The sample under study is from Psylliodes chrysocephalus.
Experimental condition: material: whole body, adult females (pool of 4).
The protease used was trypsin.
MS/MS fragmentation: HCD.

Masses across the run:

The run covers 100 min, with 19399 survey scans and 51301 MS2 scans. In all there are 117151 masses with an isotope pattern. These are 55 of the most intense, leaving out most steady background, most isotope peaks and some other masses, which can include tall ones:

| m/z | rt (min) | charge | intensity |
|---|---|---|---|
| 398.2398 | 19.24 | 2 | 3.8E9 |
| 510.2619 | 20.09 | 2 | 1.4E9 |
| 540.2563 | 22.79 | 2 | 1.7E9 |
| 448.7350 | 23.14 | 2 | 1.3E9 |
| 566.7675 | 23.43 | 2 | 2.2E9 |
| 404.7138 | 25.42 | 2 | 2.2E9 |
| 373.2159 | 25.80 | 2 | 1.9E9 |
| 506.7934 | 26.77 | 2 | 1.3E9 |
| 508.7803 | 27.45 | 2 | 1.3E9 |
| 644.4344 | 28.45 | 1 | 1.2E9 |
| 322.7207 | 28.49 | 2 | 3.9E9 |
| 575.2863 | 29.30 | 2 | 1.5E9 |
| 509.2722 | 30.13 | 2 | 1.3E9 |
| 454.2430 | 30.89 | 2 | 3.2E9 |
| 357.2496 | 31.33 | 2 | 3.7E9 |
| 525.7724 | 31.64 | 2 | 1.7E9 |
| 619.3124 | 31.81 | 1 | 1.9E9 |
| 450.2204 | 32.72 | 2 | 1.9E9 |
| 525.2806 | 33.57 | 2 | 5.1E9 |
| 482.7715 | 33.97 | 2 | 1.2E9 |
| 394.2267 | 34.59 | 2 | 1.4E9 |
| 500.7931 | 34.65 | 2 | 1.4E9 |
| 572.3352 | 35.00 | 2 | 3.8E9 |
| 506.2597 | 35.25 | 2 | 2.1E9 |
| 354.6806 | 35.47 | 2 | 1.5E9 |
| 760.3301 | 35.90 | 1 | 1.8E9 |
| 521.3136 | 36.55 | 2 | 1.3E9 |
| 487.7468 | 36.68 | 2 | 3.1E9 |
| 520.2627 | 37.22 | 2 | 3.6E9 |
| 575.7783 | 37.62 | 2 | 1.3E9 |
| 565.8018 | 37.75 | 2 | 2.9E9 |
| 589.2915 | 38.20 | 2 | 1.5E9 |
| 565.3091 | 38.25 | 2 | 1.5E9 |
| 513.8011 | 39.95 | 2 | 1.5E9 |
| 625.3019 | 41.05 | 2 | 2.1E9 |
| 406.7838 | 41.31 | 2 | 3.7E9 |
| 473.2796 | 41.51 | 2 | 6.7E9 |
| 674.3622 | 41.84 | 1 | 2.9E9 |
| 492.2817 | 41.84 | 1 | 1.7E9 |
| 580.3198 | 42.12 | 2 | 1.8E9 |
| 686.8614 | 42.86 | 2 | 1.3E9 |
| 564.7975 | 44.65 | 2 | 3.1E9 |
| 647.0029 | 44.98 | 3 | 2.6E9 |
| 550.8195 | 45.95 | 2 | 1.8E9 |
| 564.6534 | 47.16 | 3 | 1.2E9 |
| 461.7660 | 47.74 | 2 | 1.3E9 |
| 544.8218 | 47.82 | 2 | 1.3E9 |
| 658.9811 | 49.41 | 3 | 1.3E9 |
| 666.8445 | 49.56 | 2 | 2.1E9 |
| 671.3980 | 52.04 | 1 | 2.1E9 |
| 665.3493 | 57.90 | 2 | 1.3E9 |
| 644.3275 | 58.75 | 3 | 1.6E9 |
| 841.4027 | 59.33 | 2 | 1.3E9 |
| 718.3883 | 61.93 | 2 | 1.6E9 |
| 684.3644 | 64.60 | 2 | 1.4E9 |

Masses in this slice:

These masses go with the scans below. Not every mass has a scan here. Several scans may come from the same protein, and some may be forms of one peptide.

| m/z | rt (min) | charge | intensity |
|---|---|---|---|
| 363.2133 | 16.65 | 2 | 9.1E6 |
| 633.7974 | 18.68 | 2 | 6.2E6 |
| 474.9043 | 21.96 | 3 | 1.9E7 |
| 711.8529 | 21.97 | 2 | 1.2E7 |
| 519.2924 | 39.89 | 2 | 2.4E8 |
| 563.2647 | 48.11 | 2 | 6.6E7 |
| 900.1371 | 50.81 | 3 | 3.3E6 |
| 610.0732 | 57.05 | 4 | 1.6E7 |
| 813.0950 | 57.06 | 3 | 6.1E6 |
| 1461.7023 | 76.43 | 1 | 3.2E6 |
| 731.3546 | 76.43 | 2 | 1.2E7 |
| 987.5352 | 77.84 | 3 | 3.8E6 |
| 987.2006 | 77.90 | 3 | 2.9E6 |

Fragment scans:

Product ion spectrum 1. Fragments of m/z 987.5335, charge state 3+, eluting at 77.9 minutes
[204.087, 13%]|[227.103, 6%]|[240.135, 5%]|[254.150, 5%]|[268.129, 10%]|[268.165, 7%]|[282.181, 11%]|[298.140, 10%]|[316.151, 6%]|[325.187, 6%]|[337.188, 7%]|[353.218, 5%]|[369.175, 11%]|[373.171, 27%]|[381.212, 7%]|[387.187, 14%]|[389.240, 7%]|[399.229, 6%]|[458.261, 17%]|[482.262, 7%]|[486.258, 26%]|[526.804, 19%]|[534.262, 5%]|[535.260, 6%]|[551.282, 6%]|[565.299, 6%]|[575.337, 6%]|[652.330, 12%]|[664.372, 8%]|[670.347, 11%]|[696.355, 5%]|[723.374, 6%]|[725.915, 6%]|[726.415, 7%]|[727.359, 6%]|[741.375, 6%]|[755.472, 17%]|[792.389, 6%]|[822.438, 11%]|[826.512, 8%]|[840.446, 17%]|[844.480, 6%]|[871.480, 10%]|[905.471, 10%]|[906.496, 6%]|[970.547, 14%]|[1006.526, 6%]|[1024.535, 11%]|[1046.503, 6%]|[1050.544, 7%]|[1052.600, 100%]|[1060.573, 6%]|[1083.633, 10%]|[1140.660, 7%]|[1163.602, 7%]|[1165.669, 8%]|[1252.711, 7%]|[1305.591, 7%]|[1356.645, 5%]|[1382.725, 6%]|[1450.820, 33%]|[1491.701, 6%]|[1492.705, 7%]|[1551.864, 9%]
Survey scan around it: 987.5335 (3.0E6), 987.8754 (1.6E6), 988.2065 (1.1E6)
Top candidate: AVSDIPASVPEAASITPTSLPEAPVAVLEK via the M+1 peak [90%]
Labelled peaks: 389.240 y3, 755.472 y7, 826.512 y8, 1052.600 y10, 526.804 y10++, 1165.669 y11, 1252.711 y12, 1450.820 y14, 725.915 y14++, 1551.864 y15, 1060.573 y21++, 373.171 b4, 486.258 b5, 741.375 b8, 840.446 b9, 240.135 b3-H2O, 565.299 b6-H2O, 723.374 b8-H2O, 822.438 b9-H2O, 458.261 a5, 227.103 internal PE, 268.165 internal APV, 282.181 internal IPA, 298.140 internal PEA, 316.151 internal SDI, 369.175 internal PEAA, 387.187 internal TPTS, 726.415 y14++ iso1

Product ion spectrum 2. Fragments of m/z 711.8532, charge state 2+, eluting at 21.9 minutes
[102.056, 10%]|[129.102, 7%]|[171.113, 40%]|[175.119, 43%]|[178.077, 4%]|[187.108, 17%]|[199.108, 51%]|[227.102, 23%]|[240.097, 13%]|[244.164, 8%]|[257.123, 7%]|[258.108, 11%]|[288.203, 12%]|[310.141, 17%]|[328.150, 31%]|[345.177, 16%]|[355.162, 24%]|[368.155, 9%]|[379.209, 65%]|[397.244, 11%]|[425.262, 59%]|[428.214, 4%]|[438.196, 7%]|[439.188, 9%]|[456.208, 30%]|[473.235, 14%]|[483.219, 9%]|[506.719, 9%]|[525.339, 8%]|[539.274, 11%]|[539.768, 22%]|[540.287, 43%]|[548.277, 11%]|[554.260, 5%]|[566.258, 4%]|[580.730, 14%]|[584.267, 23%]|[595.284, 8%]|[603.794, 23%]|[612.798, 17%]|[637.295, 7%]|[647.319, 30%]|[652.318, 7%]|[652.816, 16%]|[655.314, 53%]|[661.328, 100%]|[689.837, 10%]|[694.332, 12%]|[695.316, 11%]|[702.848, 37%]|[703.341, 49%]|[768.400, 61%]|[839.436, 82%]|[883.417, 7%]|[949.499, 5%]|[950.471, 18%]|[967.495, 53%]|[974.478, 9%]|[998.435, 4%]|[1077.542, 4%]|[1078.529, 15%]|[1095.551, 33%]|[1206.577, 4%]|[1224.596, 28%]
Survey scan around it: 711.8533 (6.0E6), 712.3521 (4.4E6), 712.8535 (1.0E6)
Top candidate: TPEQQALDDHLR [99%]
Labelled peaks: 175.119 y1, 288.203 y2, 425.262 y3, 540.287 y4, 839.436 y7, 967.495 y8, 1095.551 y9, 548.277 y9++, 1224.596 y10, 612.798 y10++, 661.328 y11++, 199.108 b2, 328.150 b3, 456.208 b4, 584.267 b5, 883.417 b8, 998.435 b9, 950.471 y8-NH3, 1077.542 y9-H2O, 1078.529 y9-NH3, 539.274 y9-H2O++, 539.768 y9-NH3++, 1206.577 y10-H2O, 603.794 y10-H2O++, 652.318 y11-H2O++, 652.816 y11-NH3++, 310.141 b3-H2O, 438.196 b4-H2O, 566.258 b5-H2O, 637.295 b6-H2O, 171.113 a2, 428.214 a4, 702.848 parent-H2O++, 703.341 parent-NH3++, 227.102 internal PE, 240.097 internal EQ-H2O, 257.123 internal QQ, 258.108 internal EQ, 355.162 internal PEQ, 483.219 internal PEQQ, 554.260 internal PEQQA, 102.056 imm(E)

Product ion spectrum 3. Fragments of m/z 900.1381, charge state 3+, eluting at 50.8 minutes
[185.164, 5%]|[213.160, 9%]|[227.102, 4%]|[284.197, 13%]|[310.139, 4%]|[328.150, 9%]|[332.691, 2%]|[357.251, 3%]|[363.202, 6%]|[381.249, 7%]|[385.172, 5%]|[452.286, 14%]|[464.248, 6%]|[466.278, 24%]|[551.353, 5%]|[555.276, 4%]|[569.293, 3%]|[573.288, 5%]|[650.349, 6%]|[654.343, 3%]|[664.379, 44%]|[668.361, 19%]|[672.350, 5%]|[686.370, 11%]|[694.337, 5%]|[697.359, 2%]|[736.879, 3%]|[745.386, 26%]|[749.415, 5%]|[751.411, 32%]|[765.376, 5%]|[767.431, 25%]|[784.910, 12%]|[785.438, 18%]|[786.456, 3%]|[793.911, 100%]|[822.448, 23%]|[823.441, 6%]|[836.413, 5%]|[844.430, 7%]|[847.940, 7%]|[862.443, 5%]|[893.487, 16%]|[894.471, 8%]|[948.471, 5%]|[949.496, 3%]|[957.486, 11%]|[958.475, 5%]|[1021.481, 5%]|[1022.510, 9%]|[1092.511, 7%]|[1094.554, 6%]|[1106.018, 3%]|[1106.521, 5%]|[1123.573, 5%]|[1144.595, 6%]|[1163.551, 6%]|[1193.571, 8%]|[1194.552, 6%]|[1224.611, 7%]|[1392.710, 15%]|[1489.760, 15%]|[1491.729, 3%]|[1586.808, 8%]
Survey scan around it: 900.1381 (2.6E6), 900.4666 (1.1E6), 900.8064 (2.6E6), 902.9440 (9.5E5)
Top candidate: VLAVDTSVPETPPPATTEAASPTPPPR [99%]
Labelled peaks: 466.278 y4, 664.379 y6, 332.691 y6++, 751.411 y7, 822.448 y8, 893.487 y9, 1022.510 y10, 1123.573 y11, 1224.611 y12, 1392.710 y14, 1489.760 y15, 745.386 y15++, 1586.808 y16, 793.911 y16++, 844.430 y17++, 957.486 y19++, 213.160 b2, 284.197 b3, 686.370 b7, 785.438 b8, 736.879 y15-NH3++, 784.910 y16-H2O++, 948.471 y19-H2O++, 668.361 b7-H2O, 767.431 b8-H2O, 185.164 a2, 894.471 parent-NH3+++, 227.102 internal PE, 310.139 internal PET-H2O, 328.150 internal PET, 363.202 internal PPPA, 464.248 internal PPPAT

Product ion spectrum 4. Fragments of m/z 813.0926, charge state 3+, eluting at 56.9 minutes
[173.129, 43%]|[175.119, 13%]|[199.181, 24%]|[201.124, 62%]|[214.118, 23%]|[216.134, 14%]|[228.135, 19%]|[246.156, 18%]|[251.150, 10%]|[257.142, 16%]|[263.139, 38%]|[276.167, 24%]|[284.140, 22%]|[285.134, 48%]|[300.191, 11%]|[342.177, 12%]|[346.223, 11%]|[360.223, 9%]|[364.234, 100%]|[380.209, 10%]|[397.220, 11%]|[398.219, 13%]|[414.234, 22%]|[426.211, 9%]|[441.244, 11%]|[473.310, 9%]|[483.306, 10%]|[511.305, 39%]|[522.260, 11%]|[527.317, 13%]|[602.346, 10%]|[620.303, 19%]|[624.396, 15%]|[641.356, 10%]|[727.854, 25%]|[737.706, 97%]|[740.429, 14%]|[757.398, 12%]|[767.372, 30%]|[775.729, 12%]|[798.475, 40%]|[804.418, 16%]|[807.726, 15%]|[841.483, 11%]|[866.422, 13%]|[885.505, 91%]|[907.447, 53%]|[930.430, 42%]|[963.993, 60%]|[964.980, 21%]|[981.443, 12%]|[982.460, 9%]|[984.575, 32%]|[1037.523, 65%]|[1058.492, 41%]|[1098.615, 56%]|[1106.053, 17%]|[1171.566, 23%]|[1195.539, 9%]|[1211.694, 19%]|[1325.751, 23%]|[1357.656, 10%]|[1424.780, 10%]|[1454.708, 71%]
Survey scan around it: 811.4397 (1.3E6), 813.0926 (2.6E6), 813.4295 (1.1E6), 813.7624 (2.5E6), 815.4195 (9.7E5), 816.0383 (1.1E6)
Top candidate: IIHFIGSSKPWLQYFNTETR [99%]
Labelled peaks: 175.119 y1, 276.167 y2, 620.303 y5, 767.372 y6, 930.430 y7, 1058.492 y8, 1171.566 y9, 1357.656 y10, 1454.708 y11, 727.854 y11++, 907.447 y15++, 963.993 y16++, 1037.523 y17++, 1106.053 y18++, 737.706 y18+++, 364.234 b3, 511.305 b4, 624.396 b5, 346.223 b3-H2O, 199.181 a2, 483.306 a4, 216.134 internal SK, 251.150 internal IH, 257.142 internal HF-CO, 284.140 internal PW, 285.134 internal HF, 398.219 internal IHF

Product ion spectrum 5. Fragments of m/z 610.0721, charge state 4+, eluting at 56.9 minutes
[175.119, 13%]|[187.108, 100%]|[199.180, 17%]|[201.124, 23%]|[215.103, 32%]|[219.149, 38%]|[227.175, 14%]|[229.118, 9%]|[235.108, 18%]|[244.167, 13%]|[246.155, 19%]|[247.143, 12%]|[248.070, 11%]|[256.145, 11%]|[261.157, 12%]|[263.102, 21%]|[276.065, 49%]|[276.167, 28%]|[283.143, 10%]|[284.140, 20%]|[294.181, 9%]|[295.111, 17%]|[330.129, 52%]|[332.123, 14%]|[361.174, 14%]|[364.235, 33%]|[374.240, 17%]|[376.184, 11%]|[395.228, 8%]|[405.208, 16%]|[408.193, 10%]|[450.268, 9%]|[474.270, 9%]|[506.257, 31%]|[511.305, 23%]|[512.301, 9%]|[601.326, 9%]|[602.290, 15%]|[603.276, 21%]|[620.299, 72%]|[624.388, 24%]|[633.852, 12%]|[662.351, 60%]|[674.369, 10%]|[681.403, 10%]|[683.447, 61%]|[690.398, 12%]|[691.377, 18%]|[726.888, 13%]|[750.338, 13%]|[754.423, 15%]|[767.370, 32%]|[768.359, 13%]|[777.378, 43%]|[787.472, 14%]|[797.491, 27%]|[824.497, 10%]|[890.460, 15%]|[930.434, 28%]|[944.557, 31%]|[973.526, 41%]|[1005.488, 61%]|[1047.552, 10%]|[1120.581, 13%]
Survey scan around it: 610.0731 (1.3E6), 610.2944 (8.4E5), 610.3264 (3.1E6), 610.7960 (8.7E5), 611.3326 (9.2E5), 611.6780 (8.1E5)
The same neutral mass as scan 4, at another charge and at about the same time. The peaks in common include scan 4's b3, b4, b5, y1, y2, y5, y6 and y7.
Top candidate: IIHFIGSSKPWLQYFNTETR [99%]
Labelled peaks: 175.119 y1, 276.167 y2, 405.208 y3, 506.257 y4, 620.299 y5, 767.370 y6, 930.434 y7, 227.175 b2, 364.235 b3, 511.305 b4, 624.388 b5, 681.403 b6, 633.852 b11++, 690.398 b12++, 754.423 b13++, 602.290 y5-H2O, 603.276 y5-NH3, 750.338 y6-NH3, 199.180 a2
Further peaks fit a co-eluting peptide: DC(cam)FNPLVNLK/2 at m/z 610.31, with 276.065 b2, 374.240 y3, 683.447 y6, 797.491 y7, 944.557 y8

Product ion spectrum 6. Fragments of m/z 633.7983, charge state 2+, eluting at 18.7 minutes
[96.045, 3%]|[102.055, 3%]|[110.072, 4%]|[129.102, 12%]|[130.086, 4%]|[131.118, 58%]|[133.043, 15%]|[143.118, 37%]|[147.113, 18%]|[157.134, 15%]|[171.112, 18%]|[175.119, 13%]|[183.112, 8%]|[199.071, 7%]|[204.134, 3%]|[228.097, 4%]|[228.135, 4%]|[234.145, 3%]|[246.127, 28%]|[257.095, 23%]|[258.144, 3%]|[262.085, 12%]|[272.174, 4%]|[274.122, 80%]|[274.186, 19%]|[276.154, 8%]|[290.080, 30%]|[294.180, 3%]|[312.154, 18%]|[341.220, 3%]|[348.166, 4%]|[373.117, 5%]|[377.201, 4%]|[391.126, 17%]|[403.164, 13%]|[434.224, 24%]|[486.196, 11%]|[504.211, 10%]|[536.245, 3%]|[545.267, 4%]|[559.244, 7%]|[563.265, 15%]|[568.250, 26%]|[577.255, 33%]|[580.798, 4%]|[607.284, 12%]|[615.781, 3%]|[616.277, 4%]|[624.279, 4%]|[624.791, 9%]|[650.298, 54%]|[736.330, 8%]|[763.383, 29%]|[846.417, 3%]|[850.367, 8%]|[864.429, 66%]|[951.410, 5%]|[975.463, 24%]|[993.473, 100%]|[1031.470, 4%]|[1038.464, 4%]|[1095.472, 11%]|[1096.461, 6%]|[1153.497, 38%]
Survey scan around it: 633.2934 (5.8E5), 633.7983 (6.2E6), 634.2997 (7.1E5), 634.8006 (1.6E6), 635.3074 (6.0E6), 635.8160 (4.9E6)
Top candidate: IC(cam)ETLSEGTEK [99%]
Labelled peaks: 147.113 y1, 276.154 y2, 377.201 y3, 434.224 y4, 563.265 y5, 650.298 y6, 763.383 y7, 864.429 y8, 993.473 y9, 1153.497 y10, 577.255 y10++, 274.122 b2, 403.164 b3, 504.211 b4, 129.102 y1-H2O, 130.086 y1-NH3, 258.144 y2-H2O, 846.417 y8-H2O, 975.463 y9-H2O, 568.250 y10-H2O++, 486.196 b4-H2O, 246.127 a2, 624.791 parent-H2O++, 262.085 internal C(cam)E-CO, 290.080 internal C(cam)E, 373.117 internal C(cam)ET-H2O, 391.126 internal C(cam)ET, 102.055 imm(E), 133.043 imm(C(cam))

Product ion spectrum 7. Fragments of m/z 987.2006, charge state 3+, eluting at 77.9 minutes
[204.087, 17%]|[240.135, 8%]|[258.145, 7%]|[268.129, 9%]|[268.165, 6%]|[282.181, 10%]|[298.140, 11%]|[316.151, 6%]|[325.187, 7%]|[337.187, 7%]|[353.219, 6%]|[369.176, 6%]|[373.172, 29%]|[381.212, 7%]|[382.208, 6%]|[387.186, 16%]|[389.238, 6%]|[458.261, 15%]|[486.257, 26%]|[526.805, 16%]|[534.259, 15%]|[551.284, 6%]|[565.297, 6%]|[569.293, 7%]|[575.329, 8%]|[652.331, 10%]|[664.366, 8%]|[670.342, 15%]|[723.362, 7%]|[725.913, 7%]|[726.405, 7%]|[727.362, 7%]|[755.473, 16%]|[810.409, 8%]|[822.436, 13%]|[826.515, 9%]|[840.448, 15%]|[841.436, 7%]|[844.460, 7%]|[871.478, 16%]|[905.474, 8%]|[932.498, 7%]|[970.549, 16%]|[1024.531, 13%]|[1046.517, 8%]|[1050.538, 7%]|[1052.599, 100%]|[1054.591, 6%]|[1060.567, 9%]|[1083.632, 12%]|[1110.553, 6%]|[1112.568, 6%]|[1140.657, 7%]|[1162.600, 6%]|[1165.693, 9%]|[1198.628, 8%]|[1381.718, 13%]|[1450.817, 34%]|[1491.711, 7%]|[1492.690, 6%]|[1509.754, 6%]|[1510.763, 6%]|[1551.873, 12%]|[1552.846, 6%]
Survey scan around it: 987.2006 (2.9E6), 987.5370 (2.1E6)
Top candidate: AVSDIPASVPEAASITPTSLPEAPVAVLEK [90%]
Labelled peaks: 389.238 y3, 755.473 y7, 826.515 y8, 1052.599 y10, 526.805 y10++, 1165.693 y11, 1450.817 y14, 725.913 y14++, 1551.873 y15, 1060.567 y21++, 258.145 b3, 373.172 b4, 486.257 b5, 840.448 b9, 240.135 b3-H2O, 565.297 b6-H2O, 723.362 b8-H2O, 822.436 b9-H2O, 458.261 a5, 268.165 internal APV, 282.181 internal IPA, 298.140 internal PEA, 316.151 internal SDI, 369.176 internal PEAA, 387.186 internal TPTS, 569.293 internal PEAASI

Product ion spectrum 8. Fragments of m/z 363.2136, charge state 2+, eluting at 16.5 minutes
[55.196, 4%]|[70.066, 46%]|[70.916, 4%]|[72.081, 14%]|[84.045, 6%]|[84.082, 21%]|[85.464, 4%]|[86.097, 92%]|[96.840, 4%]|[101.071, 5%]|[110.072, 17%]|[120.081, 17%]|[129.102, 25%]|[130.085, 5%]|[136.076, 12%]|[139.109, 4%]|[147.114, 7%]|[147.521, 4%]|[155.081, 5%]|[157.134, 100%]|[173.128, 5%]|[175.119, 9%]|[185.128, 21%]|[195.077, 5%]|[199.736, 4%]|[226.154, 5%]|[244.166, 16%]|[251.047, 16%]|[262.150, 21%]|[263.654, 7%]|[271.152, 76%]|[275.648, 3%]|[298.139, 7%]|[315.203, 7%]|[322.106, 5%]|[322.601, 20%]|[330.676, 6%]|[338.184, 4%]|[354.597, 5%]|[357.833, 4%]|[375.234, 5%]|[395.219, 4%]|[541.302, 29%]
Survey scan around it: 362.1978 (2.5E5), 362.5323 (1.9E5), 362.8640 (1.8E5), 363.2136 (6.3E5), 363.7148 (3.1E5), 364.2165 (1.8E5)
Top candidate: AIPEAPK [35%]
Labelled peaks: 147.114 y1, 244.166 y2, 315.203 y3, 541.302 y5, 271.152 y5++, 185.128 b2, 129.102 y1-H2O, 130.085 y1-NH3, 226.154 y2-H2O, 262.150 y5-H2O++, 157.134 a2, 298.139 internal PEA, 70.066 imm(P), 84.045 imm(E-H2O), 84.082 imm(K-NH3), 86.097 imm(L/I)

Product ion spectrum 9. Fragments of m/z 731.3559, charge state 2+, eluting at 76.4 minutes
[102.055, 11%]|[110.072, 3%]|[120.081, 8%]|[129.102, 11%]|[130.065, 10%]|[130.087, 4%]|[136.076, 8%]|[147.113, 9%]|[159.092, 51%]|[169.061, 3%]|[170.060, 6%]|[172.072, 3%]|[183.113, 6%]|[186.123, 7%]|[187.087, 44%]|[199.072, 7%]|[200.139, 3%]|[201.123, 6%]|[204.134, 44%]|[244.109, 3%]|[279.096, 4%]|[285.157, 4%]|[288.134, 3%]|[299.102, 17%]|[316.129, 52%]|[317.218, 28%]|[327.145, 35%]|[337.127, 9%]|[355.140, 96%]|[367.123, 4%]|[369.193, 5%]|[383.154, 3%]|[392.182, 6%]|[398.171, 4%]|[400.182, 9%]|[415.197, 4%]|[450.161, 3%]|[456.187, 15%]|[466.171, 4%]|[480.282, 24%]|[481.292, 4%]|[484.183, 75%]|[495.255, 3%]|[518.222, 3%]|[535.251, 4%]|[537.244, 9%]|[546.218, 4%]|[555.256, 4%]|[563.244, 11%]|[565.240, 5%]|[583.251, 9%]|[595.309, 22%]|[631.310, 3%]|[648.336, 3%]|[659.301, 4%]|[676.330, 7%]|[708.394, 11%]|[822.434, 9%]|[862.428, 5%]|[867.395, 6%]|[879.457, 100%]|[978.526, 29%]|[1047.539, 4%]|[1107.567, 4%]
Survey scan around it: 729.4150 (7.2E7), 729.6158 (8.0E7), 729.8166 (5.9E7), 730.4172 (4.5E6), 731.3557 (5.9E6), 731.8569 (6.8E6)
Top candidate: (pyro)-QGWEVGNIDYLGK [99%]
Labelled peaks: 147.113 y1, 204.134 y2, 317.218 y3, 480.282 y4, 595.309 y5, 708.394 y6, 822.434 y7, 879.457 y8, 978.526 y9, 1107.567 y10, 169.061 b2, 355.140 b3, 484.183 b4, 583.251 b5, 867.395 b8, 129.102 y1-H2O, 130.087 y1-NH3, 186.123 y2-H2O, 862.428 y8-NH3, 337.127 b3-H2O, 466.171 b4-H2O, 565.240 b5-H2O, 327.145 a3, 456.187 a4, 555.256 a5, 172.072 internal GN, 244.109 internal GW, 279.096 internal DY, 285.157 internal GNI, 288.134 internal WE-CO, 316.129 internal WE, 392.182 internal IDY, 400.182 internal EVGN, 415.197 internal WEV, 102.055 imm(E), 136.076 imm(Y), 159.092 imm(W)

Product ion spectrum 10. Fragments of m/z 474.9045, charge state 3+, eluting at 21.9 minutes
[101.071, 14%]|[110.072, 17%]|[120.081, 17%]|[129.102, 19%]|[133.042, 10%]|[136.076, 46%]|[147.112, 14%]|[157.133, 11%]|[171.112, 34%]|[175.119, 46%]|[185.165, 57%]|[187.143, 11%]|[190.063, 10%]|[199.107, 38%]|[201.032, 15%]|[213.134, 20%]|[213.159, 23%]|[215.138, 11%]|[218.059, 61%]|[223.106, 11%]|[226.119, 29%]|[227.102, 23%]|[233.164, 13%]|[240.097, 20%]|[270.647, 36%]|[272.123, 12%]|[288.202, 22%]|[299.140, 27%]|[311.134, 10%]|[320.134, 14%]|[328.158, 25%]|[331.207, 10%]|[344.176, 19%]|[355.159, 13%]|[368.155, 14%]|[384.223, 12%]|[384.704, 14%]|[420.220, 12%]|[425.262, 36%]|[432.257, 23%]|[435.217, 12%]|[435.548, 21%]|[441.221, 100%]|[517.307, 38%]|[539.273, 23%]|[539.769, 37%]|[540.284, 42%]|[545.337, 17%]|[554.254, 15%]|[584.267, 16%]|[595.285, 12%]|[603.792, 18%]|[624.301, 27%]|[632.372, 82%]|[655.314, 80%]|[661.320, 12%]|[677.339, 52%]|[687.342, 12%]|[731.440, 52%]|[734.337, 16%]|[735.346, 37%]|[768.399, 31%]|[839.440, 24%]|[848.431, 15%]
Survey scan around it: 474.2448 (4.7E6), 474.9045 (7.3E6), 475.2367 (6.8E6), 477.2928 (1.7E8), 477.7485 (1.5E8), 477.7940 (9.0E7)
Same neutral mass as scan 2, at another charge and at about the same time. Shared peaks include that scan's b2, b5, y1, y2, y3, y4, y7 and y11++.
Top candidate: TPEQQALDDHLR [99%]
Labelled peaks: 175.119 y1, 288.202 y2, 425.262 y3, 213.134 y3++, 540.284 y4, 270.647 y4++, 328.158 y5++, 384.704 y6++, 839.440 y7, 420.220 y7++, 661.320 y11++, 441.221 y11+++, 199.107 b2, 584.267 b5, 655.314 b6, 768.399 b7, 539.273 y9-H2O++, 539.769 y9-NH3++, 603.792 y10-H2O++, 171.112 a2, 355.159 internal PEQ, 554.254 internal PEQQA, 101.071 imm(Q), 110.072 imm(H)

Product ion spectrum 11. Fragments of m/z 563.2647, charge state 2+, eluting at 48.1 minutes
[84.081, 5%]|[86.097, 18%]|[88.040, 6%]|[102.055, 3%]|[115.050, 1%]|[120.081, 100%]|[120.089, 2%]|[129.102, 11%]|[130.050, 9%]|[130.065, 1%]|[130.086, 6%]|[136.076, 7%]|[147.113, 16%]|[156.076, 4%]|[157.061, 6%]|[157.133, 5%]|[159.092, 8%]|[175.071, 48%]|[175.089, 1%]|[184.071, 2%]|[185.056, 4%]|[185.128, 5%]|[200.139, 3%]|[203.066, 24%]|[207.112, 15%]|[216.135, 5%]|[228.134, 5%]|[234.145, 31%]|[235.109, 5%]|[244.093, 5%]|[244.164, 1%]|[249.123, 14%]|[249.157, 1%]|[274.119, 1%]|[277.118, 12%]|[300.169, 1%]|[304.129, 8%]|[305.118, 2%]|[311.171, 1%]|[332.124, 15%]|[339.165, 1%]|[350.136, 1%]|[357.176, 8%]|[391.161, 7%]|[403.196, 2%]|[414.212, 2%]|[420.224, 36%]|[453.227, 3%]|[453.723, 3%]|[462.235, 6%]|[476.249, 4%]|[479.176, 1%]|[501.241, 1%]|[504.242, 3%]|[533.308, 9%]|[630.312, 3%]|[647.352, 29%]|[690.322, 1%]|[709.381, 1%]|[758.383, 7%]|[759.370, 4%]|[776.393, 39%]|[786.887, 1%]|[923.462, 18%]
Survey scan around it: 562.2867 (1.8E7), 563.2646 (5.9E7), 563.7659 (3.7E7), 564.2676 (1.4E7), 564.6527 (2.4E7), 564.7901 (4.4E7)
Top candidate: DSFENIWSK [99%]
Labelled peaks: 147.113 y1, 234.145 y2, 420.224 y3, 533.308 y4, 647.352 y5, 776.393 y6, 923.462 y7, 462.235 y7++, 203.066 b2, 350.136 b3, 479.176 b4, 129.102 y1-H2O, 130.086 y1-NH3, 216.135 y2-H2O, 403.196 y3-NH3, 758.383 y6-H2O, 759.370 y6-NH3, 453.227 y7-H2O++, 453.723 y7-NH3++, 185.056 b2-H2O, 332.124 b3-H2O, 88.040 a1, 175.071 a2, 200.139 internal NI-CO, 207.112 internal SF-CO, 228.134 internal NI, 235.109 internal SF, 244.093 internal EN, 249.123 internal FE-CO, 274.119 internal WS, 277.118 internal FE, 300.169 internal IW, 339.165 internal ENI-H2O, 357.176 internal ENI, 391.161 internal FEN, 414.212 internal NIW, 504.242 internal FENI, 84.081 imm(K-NH3), 86.097 imm(L/I), 102.055 imm(E), 120.081 imm(F), 159.092 imm(W)

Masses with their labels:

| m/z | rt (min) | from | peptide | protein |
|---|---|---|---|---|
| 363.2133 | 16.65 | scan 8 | AIPEAPK (only a guess) | Glycogenin (A0A9P0CGW5), if the peptide is right |
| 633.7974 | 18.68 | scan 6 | IC(cam)ETLSEGTEK | Glycogenin (A0A9P0CGW5) |
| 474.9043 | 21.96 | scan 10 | TPEQQALDDHLR | Glycogenin (A0A9P0CGW5) |
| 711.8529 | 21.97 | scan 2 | TPEQQALDDHLR | Glycogenin (A0A9P0CGW5) |
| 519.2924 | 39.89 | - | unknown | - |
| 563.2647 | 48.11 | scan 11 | DSFENIWSK | Glycogenin (A0A9P0CGW5) |
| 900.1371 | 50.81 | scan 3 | VLAVDTSVPETPPPATTEAASPTPPPR | Glycogenin (A0A9P0CGW5) |
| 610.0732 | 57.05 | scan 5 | IIHFIGSSKPWLQYFNTETR | Glycogenin (A0A9P0CGW5) |
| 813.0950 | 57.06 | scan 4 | IIHFIGSSKPWLQYFNTETR | Glycogenin (A0A9P0CGW5) |
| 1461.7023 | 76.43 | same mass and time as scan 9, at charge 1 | (pyro)-QGWEVGNIDYLGK | Glycogenin (A0A9P0CGW5) |
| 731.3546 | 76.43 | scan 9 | (pyro)-QGWEVGNIDYLGK | Glycogenin (A0A9P0CGW5) |
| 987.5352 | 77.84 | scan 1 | AVSDIPASVPEAASITPTSLPEAPVAVLEK via the M+1 peak | Glycogenin (A0A9P0CGW5) |
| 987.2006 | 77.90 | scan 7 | AVSDIPASVPEAASITPTSLPEAPVAVLEK | Glycogenin (A0A9P0CGW5) |

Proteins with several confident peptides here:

- Scans 1, 2, 3, 4, 5, 6, 7, 9, 10 and 11: 7 peptides of Glycogenin (PSYICH_LOCUS4187, A0A9P0CGW5). These scans cover residues 58-77, 437-448, 450-482, 668-697 and 929-955 of its 969 residues. Scan 8 may belong here too.